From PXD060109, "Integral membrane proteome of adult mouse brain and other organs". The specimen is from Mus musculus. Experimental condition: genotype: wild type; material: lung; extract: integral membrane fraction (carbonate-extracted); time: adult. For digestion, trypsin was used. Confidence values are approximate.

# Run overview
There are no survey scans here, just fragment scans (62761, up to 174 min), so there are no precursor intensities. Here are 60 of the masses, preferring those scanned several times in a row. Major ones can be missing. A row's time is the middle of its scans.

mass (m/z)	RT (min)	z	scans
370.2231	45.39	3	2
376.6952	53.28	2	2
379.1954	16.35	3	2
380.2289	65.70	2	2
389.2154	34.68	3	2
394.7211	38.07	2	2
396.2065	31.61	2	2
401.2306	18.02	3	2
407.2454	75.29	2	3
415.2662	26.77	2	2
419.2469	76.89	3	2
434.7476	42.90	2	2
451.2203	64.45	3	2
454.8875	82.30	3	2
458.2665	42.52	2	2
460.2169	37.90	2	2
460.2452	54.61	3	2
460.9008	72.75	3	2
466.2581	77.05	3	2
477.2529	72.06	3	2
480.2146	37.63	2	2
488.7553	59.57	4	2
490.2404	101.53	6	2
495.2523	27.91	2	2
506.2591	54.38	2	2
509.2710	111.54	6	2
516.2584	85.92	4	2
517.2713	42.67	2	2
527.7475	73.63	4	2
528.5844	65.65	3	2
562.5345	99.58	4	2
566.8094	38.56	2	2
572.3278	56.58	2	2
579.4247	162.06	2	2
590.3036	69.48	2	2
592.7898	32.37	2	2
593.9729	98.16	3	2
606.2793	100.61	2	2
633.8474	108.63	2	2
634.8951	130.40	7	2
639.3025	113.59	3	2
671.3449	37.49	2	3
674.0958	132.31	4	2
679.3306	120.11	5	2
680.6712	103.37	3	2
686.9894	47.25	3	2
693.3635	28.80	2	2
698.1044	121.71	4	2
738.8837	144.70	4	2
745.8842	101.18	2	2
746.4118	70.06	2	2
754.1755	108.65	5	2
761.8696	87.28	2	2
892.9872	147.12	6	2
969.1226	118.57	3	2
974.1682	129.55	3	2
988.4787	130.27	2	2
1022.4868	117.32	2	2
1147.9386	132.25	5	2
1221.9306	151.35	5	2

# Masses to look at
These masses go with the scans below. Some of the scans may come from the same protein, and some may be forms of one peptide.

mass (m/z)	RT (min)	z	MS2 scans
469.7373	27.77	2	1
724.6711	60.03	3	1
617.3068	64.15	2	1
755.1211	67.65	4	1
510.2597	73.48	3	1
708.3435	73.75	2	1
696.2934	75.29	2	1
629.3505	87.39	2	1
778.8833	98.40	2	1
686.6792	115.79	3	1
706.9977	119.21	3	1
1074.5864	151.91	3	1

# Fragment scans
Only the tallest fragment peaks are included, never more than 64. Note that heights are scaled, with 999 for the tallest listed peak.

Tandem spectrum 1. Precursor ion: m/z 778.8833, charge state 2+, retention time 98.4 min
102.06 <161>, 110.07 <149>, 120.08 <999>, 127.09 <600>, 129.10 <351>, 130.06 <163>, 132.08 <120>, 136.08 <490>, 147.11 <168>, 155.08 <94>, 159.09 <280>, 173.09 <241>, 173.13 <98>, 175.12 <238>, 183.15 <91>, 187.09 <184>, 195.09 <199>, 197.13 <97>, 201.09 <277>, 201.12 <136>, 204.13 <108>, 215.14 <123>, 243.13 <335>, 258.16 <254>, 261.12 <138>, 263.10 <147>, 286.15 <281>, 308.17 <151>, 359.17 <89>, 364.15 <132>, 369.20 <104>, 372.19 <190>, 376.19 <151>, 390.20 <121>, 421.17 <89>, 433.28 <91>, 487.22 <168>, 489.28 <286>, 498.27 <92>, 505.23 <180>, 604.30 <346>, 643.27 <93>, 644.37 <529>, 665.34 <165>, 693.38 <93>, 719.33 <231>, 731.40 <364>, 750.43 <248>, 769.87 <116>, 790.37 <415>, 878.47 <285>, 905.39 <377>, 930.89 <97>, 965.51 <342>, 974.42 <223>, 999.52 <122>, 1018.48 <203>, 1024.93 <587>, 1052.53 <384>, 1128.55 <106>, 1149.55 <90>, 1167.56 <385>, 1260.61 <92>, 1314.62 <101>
Call: (+27.99)-LTFDSSFSPNTGKK (0.80)
From: Non-selective voltage-gated ion channel VDAC1 (Vdac1, Q60932), if the peptide is right
Interpreted peaks:
y1	147.11
y4	433.28
y6	644.37
y7	731.40
y8	878.47
y9	965.51
y10	1052.53
y11	1167.56
y12	1314.62
b2	243.13
b3	390.20
b4	505.23
y1-H2O	129.10
y11-H2O	1149.55
b3-H2O	372.19
b4-H2O	487.22
a2	215.14
parent-H2O^2	769.87
internal-TFD	364.15
internal-PNTGK	498.27
imm. F	120.08

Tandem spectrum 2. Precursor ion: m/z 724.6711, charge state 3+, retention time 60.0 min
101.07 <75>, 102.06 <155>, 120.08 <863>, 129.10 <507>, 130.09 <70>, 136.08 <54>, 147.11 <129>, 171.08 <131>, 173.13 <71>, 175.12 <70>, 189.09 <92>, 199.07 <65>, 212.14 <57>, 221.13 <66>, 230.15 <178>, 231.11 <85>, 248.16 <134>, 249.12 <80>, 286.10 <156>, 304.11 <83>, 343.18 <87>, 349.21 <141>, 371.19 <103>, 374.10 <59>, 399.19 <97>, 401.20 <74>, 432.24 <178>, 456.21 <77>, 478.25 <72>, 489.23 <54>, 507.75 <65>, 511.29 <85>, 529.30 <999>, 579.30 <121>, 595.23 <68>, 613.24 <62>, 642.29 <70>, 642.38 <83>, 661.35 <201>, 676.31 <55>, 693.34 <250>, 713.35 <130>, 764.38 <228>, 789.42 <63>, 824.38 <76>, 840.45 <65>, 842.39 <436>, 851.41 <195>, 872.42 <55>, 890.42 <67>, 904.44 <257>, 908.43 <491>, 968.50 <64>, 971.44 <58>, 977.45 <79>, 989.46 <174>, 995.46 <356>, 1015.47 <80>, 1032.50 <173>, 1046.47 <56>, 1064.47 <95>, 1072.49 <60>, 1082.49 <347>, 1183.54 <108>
Call: TKSEN(-17.03)GLEFTSSGSANTETTK (0.70)
From: Non-selective voltage-gated ion channel VDAC1 (Vdac1, Q60932), if the peptide is right
Interpreted peaks:
y1	147.11
y2	248.16
y3	349.21
y4	478.25
y5	579.30
y6	693.34
y7	764.38
y8	851.41
y9	908.43
y10	995.46
y11	1082.49
y12	1183.54
b2	230.15
b7	713.35
b8	842.39
b9	989.46
y1-H2O	129.10
y1-NH3	130.09
y4-NH3^2	231.11
y9-H2O	890.42
y10-H2O	977.45
y10-H2O^2	489.23
b2-H2O	212.14
b8-H2O	824.38
b9-H2O	971.44
b10-H2O	1072.49
internal-TS-H2O	171.08
internal-TS	189.09
internal-FT-CO	221.13
internal-FT	249.12
imm. E	102.06
imm. F	120.08

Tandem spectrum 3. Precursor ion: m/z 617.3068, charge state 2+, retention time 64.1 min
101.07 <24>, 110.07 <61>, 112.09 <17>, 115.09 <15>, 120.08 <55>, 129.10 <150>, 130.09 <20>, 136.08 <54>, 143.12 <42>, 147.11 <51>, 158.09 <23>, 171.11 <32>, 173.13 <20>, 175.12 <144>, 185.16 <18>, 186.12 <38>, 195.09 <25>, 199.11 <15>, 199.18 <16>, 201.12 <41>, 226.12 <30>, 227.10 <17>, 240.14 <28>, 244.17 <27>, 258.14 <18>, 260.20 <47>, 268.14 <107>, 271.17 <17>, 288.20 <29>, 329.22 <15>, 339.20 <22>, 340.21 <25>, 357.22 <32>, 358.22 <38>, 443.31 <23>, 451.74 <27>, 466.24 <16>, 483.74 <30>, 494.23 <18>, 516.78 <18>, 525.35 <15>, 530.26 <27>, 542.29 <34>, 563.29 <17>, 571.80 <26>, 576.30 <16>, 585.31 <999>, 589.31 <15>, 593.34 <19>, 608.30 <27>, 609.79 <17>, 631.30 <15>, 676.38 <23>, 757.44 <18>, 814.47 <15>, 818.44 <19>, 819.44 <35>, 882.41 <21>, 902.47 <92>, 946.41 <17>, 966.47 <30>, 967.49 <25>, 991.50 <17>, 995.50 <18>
Call: (-17.03)-QRPEM(+15.99)GTFLR (0.99)
From: Transmembrane protein 245 (Tmem245, B1AZA5)
Interpreted peaks:
y1	175.12
y2	288.20
y5	593.34
y8	966.47
y8^2	483.74
b2	268.14
b4	494.23
b8	946.41
b9^2	530.26
y1-NH3	158.09
y2-NH3	271.17
y6-CH4SO	676.38
y8-CH4SO	902.47
y8-CH4SO^2	451.74
b8-CH4SO	882.41
b9-CH4SO	995.50
a2	240.14
a4	466.24
parent-CH4SO^2	585.31
parent-H2O^2	608.30
imm. Q	101.07
imm. R-NH3	112.09
imm. F	120.08

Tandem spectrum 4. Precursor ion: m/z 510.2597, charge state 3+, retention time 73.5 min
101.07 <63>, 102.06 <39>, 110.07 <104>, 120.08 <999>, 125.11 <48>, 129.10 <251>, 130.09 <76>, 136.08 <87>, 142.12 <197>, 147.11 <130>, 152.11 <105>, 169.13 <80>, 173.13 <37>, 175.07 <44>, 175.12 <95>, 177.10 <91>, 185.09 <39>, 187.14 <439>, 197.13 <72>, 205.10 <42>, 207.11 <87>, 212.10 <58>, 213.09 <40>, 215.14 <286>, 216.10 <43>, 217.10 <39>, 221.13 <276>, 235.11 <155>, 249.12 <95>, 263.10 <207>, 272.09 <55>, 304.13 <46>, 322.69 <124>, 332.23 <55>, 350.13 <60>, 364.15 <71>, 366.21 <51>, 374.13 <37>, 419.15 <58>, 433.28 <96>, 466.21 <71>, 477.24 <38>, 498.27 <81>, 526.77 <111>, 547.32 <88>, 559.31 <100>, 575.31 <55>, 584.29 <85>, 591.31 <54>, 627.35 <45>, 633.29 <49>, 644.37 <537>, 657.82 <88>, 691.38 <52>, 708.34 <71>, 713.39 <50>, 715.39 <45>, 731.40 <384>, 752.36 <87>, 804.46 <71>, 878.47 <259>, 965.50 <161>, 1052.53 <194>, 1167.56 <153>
Call: LTFDSSFSPNTGKK (0.99)
From: Non-selective voltage-gated ion channel VDAC1 (Vdac1, Q60932)
Interpreted peaks:
y1	147.11
y3	332.23
y4	433.28
y5	547.32
y6	644.37
y6^2	322.69
y7	731.40
y7^2	366.21
y8	878.47
y9	965.50
y10	1052.53
y10^2	526.77
y11	1167.56
y11^2	584.29
y12^2	657.82
y13^2	708.34
b2	215.14
b4	477.24
y1-H2O	129.10
y1-NH3	130.09
y6-NH3	627.35
y7-H2O	713.39
b2-H2O	197.13
b6-H2O	633.29
a2	187.14
internal-SS	175.07
internal-SP	185.09
internal-SF-CO	207.11
internal-PN	212.10
internal-NT	216.10
internal-SF-H2O	217.10
internal-TF-CO	221.13
internal-SF	235.11
internal-TF	249.12
internal-FD	263.10
internal-FDS	350.13
internal-TFD	364.15
internal-PNTGK	498.27
imm. F	120.08

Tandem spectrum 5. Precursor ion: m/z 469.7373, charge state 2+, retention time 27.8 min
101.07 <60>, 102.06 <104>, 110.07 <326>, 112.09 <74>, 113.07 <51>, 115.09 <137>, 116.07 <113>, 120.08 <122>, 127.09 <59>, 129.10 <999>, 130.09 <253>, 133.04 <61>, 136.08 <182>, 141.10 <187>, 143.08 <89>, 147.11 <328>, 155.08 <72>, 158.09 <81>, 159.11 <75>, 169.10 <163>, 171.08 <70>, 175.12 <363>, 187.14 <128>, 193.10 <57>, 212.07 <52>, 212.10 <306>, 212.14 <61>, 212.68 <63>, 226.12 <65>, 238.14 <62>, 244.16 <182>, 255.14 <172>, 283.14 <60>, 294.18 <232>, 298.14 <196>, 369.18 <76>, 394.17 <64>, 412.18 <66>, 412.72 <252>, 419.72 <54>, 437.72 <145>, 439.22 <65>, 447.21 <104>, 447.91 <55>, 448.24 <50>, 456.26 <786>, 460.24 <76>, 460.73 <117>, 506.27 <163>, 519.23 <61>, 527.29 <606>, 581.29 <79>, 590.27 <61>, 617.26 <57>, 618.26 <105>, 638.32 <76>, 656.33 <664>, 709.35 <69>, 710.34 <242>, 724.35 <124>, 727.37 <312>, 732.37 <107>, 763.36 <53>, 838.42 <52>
Call: GGPAEAPSPR (0.99)
From: Transmembrane protein 245 (Tmem245, B1AZA5)
Interpreted peaks:
y1	175.12
y4	456.26
y5	527.29
y6	656.33
y7	727.37
y8^2	412.72
b3	212.10
b4	283.14
b5	412.18
y1-NH3	158.09
y2-NH3	255.14
y6-H2O	638.32
b5-H2O	394.17
parent-H2O^2	460.73
internal-GP-CO	127.09
internal-PA-CO	141.10
internal-GP	155.08
internal-PA	169.10
internal-GPA	226.12
internal-PAE	298.14
internal-PAEA	369.18
imm. E	102.06
imm. R-NH3	112.09

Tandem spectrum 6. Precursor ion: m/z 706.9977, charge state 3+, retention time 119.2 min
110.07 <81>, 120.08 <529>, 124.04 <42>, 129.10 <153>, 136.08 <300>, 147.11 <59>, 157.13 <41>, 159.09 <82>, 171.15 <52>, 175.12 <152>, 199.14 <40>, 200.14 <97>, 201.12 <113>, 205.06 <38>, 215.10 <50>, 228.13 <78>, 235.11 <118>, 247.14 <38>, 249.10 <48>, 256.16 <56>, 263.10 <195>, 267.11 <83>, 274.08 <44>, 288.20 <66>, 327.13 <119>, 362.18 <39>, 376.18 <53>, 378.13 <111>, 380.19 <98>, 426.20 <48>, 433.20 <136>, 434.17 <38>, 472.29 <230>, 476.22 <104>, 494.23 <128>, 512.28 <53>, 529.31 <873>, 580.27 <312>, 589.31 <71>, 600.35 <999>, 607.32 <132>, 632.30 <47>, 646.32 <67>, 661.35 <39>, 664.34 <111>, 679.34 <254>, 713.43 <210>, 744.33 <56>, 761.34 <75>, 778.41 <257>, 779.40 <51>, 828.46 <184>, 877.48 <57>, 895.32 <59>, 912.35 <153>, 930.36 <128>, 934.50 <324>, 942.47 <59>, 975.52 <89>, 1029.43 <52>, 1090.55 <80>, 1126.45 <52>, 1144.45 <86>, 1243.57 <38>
Call: EHINLGC(+47.98)DVDFDIAGPSIR (0.90)
From: Non-selective voltage-gated ion channel VDAC1 (Vdac1, Q60932)
Interpreted peaks:
y1	175.12
y2	288.20
y4	472.29
y5	529.31
y6	600.35
y7	713.43
y8	828.46
y9	975.52
y10	1090.55
b2	267.11
b3	380.19
b4	494.23
b5	607.32
b6	664.34
b8	930.36
b9	1029.43
b10	1144.45
y4-NH3^2	228.13
y5-NH3	512.28
b2-H2O	249.10
b3-H2O	362.18
b4-H2O	476.22
b5-H2O	589.31
b6-H2O	646.32
b8-H2O	912.35
b10-H2O	1126.45
internal-SI	201.12
internal-DV	215.10
internal-DF-CO	235.11
internal-DF	263.10
internal-FDI	376.18
internal-DFD	378.13
imm. H	110.07
imm. F	120.08

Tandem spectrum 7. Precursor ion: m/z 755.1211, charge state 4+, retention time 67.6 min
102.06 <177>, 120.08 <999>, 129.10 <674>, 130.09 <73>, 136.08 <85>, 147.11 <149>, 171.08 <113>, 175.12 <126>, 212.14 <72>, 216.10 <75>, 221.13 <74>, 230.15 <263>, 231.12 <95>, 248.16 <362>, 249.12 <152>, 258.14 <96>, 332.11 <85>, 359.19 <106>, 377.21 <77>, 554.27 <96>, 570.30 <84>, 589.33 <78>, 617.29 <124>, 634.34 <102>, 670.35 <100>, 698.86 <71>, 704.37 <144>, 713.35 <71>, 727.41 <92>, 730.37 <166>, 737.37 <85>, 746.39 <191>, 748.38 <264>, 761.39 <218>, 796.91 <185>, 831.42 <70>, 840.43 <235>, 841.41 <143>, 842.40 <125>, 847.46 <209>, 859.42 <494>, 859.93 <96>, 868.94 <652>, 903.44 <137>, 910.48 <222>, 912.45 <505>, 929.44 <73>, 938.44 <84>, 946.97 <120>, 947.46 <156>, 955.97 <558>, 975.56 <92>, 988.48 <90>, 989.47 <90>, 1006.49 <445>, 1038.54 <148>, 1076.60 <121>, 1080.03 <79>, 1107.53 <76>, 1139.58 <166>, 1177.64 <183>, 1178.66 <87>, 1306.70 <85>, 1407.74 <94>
Call: TKSENGLEFTSSGSANTETTKVNGSLETK (0.99)
From: Non-selective voltage-gated ion channel VDAC1 (Vdac1, Q60932)
Interpreted peaks:
y1	147.11
y2	248.16
y3	377.21
y6	634.34
y7	748.38
y8	847.46
y9	975.56
y10	1076.60
y11	1177.64
y11^2	589.33
y12	1306.70
y13	1407.74
y13^2	704.37
y14^2	761.39
y15^2	796.91
y16^2	840.43
y17^2	868.94
y18^2	912.45
y19^2	955.97
y21^2	1080.03
b2	230.15
b6	617.29
b7	730.37
b8	859.42
b9	1006.49
b10	1107.53
b10^2	554.27
y1-H2O	129.10
y1-NH3	130.09
y3-H2O	359.19
y16-H2O^2	831.42
y17-H2O^2	859.93
y18-H2O^2	903.44
y19-H2O^2	946.97
y19-NH3^2	947.46
b2-H2O	212.14
b7-NH3	713.35
b8-H2O	841.41
b8-NH3	842.40
b9-H2O	988.48
b9-NH3	989.47
internal-NT	216.10
internal-FT-CO	221.13
internal-FT-H2O	231.12
internal-FT	249.12
internal-GSL	258.14
imm. E	102.06
imm. F	120.08

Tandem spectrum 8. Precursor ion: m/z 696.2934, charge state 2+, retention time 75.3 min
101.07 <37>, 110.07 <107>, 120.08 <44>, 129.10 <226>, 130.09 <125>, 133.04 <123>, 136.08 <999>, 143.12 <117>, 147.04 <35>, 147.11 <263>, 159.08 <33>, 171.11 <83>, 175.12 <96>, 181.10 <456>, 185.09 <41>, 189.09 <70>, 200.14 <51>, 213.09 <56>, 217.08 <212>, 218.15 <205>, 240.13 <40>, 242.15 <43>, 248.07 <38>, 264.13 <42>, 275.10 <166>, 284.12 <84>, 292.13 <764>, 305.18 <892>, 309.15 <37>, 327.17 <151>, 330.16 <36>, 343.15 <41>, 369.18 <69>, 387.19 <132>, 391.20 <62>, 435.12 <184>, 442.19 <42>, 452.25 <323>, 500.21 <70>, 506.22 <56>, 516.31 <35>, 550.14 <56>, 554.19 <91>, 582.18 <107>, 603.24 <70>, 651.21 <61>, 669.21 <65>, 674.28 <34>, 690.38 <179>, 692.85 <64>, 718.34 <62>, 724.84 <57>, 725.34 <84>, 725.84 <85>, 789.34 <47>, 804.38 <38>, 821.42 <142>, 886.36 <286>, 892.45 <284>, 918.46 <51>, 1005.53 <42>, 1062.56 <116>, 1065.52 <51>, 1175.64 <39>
Call: YQVDPDAC(+47.98)FSAK (0.90)
From: Non-selective voltage-gated ion channel VDAC1 (Vdac1, Q60932)
Interpreted peaks:
y1	147.11
y2	218.15
y3	305.18
y4	452.25
y5	603.24
y6	674.28
y8	886.36
b2	292.13
b3	391.20
b4	506.22
b7	789.34
y1-H2O	129.10
y1-NH3	130.09
y2-H2O	200.14
b2-NH3	275.10
a2	264.13
internal-SA	159.08
internal-DP-CO	185.09
internal-DP	213.09
internal-PDA	284.12
internal-PDAC(+47.98)	435.12
internal-PDAC(+47.98)F	582.18
imm. Q	101.07
imm. F	120.08
imm. Y	136.08

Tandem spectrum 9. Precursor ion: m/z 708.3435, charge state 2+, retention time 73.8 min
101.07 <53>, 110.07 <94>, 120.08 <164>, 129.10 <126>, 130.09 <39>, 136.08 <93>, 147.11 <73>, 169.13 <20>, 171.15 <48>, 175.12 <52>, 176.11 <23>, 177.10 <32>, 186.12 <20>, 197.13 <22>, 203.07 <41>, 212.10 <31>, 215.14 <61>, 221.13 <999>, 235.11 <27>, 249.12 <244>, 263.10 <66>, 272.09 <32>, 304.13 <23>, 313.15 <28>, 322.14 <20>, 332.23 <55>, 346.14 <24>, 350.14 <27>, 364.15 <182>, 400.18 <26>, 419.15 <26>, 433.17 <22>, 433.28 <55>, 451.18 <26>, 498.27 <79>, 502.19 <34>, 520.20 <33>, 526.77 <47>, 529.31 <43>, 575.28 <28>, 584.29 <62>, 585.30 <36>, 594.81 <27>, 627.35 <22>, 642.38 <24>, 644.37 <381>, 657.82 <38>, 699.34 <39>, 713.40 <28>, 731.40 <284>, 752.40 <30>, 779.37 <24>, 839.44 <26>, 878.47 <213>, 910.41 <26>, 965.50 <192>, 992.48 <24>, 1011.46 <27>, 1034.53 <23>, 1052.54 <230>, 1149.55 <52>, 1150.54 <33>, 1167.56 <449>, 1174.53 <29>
Against scan 4, this peptide measures about 113.08 Da lighter. Recurring here: scan 4's y7, y8, y9, y10, y10^2, y11, y11^2 and y12^2. Moved by the same mass: that scan's b4 to 364.15 (b3 here).
Call: TFDSSFSPNTGKK (0.99)
From: Non-selective voltage-gated ion channel VDAC1 (Vdac1, Q60932)
Interpreted peaks:
y1	147.11
y3	332.23
y4	433.28
y6	644.37
y7	731.40
y8	878.47
y9	965.50
y10	1052.54
y10^2	526.77
y11	1167.56
y11^2	584.29
y12^2	657.82
b2	249.12
b3	364.15
b4	451.18
y1-H2O	129.10
y1-NH3	130.09
y5-H2O	529.31
y7-H2O	713.40
y10-H2O	1034.53
y11-H2O	1149.55
y11-NH3	1150.54
y11-H2O^2	575.28
b3-H2O	346.14
b4-H2O	433.17
b5-H2O	520.20
a2	221.13
parent-H2O^2	699.34
internal-GK	186.12
internal-DS	203.07
internal-PN	212.10
internal-FD	263.10
internal-SSF-H2O	304.13
internal-PNT	313.15
internal-SSF	322.14
internal-FDS	350.14
internal-SPNT	400.18
internal-PNTGK	498.27
imm. F	120.08

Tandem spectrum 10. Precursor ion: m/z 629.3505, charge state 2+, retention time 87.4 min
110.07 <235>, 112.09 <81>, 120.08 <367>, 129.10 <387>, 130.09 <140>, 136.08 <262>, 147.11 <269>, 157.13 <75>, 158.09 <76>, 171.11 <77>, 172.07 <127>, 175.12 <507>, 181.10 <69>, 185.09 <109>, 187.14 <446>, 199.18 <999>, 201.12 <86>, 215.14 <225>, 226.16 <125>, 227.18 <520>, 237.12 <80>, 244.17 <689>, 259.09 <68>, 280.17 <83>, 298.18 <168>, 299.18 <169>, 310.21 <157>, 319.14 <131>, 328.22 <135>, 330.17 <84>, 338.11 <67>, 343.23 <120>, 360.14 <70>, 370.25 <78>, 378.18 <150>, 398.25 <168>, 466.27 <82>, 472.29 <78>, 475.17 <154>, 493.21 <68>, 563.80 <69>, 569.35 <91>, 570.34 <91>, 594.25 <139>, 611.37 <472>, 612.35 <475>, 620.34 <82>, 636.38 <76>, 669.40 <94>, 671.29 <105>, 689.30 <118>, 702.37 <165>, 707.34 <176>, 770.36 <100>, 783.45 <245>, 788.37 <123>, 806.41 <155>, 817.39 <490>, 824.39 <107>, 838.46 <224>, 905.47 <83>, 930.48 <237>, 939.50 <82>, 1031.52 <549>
Call: LLTLDTEEVPK (0.99)
From: Tetraspanin-18 (Tspan18, Q80WR1)
Interpreted peaks:
y1	147.11
y2	244.17
y3	343.23
y6	702.37
y7	817.39
y8	930.48
y9	1031.52
b2	227.18
b3	328.22
y1-H2O	129.10
y1-NH3	130.09
y2-H2O	226.16
y10-H2O^2	563.80
b3-H2O	310.21
a2	199.18
internal-TLD	330.17
internal-TEE	360.14
internal-DTEE	475.17

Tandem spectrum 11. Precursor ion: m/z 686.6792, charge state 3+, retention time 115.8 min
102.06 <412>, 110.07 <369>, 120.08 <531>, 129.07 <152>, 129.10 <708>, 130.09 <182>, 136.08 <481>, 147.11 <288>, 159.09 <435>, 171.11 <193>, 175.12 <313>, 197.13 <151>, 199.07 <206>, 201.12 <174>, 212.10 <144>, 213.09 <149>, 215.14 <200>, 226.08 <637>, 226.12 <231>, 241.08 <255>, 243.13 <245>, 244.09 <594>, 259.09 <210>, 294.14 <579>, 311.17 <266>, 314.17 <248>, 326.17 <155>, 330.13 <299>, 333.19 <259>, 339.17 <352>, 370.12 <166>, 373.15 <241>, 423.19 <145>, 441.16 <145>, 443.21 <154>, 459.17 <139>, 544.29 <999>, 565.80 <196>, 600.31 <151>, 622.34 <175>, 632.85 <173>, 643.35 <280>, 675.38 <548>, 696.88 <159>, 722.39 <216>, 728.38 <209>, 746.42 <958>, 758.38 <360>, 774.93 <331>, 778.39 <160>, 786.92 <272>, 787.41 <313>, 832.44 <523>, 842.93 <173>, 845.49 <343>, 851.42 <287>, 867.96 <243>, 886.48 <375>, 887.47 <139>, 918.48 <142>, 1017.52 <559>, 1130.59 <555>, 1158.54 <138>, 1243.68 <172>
Call: ENLEEEAIIMKDVPNWK (0.99)
From: NADH dehydrogenase [ubiquinone] 1 alpha subcomplex subunit 13 (Ndufa13, Q9ERS2)
Interpreted peaks:
y1	147.11
y2	333.19
y4	544.29
y5	643.35
y6	758.38
y7	886.48
y8	1017.52
y9	1130.59
y9^2	565.80
y10	1243.68
y10^2	622.34
y12^2	722.39
y13^2	786.92
y14^2	851.42
b2	244.09
y1-H2O	129.10
y1-NH3	130.09
y13-NH3^2	778.39
b2-H2O	226.08
b3-H2O	339.17
a1	102.06
internal-VP	197.13
internal-PN	212.10
internal-LE-CO	215.14
internal-EE-H2O	241.08
internal-LE	243.13
internal-EE	259.09
internal-VPN	311.17
internal-EAI	314.17
internal-EEA	330.13
internal-EEAI	443.21
internal-EEEA	459.17
imm. W	159.09
y13^2 iso1	787.41

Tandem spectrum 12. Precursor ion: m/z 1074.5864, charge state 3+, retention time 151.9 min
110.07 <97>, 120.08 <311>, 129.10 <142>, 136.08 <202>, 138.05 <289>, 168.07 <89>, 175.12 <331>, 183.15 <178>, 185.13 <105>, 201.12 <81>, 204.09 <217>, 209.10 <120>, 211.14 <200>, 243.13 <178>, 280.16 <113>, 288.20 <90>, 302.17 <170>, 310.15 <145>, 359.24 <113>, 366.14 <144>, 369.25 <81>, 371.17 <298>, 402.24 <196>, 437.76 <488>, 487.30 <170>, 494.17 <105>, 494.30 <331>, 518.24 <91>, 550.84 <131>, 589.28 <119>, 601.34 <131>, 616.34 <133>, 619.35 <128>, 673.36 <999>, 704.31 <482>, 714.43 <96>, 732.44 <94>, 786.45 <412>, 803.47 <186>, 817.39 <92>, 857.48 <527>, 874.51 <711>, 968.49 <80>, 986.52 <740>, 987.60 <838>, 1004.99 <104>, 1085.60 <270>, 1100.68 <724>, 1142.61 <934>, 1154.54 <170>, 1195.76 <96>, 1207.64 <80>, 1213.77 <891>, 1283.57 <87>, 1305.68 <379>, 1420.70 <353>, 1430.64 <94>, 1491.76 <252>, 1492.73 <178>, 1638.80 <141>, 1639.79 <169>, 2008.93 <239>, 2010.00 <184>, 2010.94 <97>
Call: AHTPIVLAALLLPLC(+57.02)FADYGVEALGEQALR (0.99)
From: Transmembrane protein 245 (Tmem245, B1AZA5)
Interpreted peaks:
y1	175.12
y2	288.20
y3	359.24
y4	487.30
y5	616.34
y6	673.36
y7	786.45
y8	857.48
y9	986.52
y10	1085.60
y11	1142.61
y12	1305.68
y13	1420.70
y15	1638.80
y18^2	1004.99
b2	209.10
b3	310.15
b6	619.35
b7	732.44
b8	803.47
b8^2	402.24
b9	874.51
b9^2	437.76
b10	987.60
b10^2	494.30
b11	1100.68
b11^2	550.84
b12	1213.77
b6-H2O	601.34
b7-H2O	714.43
b12-H2O	1195.76
internal-PI-CO	183.15
internal-LA	185.13
internal-PI	211.14
internal-LAAL	369.25
internal-PLC(+57.02)	371.17
internal-C(+57.02)FAD	494.17
internal-PLC(+57.02)F	518.24
internal-PLC(+57.02)FA	589.28
internal-PLC(+57.02)FAD	704.31
imm. H	110.07
imm. F	120.08
imm. Y	136.08
y15 iso1	1639.79

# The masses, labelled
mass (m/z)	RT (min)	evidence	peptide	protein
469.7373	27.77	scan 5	GGPAEAPSPR	Tmem245
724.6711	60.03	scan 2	TKSEN(-17.03)GLEFTSSGSANTETTK (uncertain)	Vdac1, if the peptide is right
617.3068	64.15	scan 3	(-17.03)-QRPEM(+15.99)GTFLR	Tmem245
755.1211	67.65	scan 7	TKSENGLEFTSSGSANTETTKVNGSLETK	Vdac1
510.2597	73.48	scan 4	LTFDSSFSPNTGKK	Vdac1
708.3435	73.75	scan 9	TFDSSFSPNTGKK	Vdac1
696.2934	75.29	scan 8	YQVDPDAC(+47.98)FSAK	Vdac1
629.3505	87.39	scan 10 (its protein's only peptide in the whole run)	LLTLDTEEVPK	Tspan18 (rests on one peptide)
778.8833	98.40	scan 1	(+27.99)-LTFDSSFSPNTGKK (uncertain)	Vdac1, if the peptide is right
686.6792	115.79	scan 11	ENLEEEAIIMKDVPNWK	Ndufa13
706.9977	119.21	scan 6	EHINLGC(+47.98)DVDFDIAGPSIR	Vdac1
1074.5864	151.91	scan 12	AHTPIVLAALLLPLC(+57.02)FADYGVEALGEQALR	Tmem245

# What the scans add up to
- Scans 3, 5 and 12: 3 peptides of Transmembrane protein 245 (Tmem245, B1AZA5). These scans cover residues 5-14, 111-140 and 335-344 of its 876 residues.
- Scans 4, 6, 7, 8 and 9: 5 peptides of Non-selective voltage-gated ion channel VDAC1 (Vdac1, Q60932). These scans cover residues 46-74, 110-123, 134-152 and 238-249 of its 296 residues. Scans 1 and 2 may belong here too.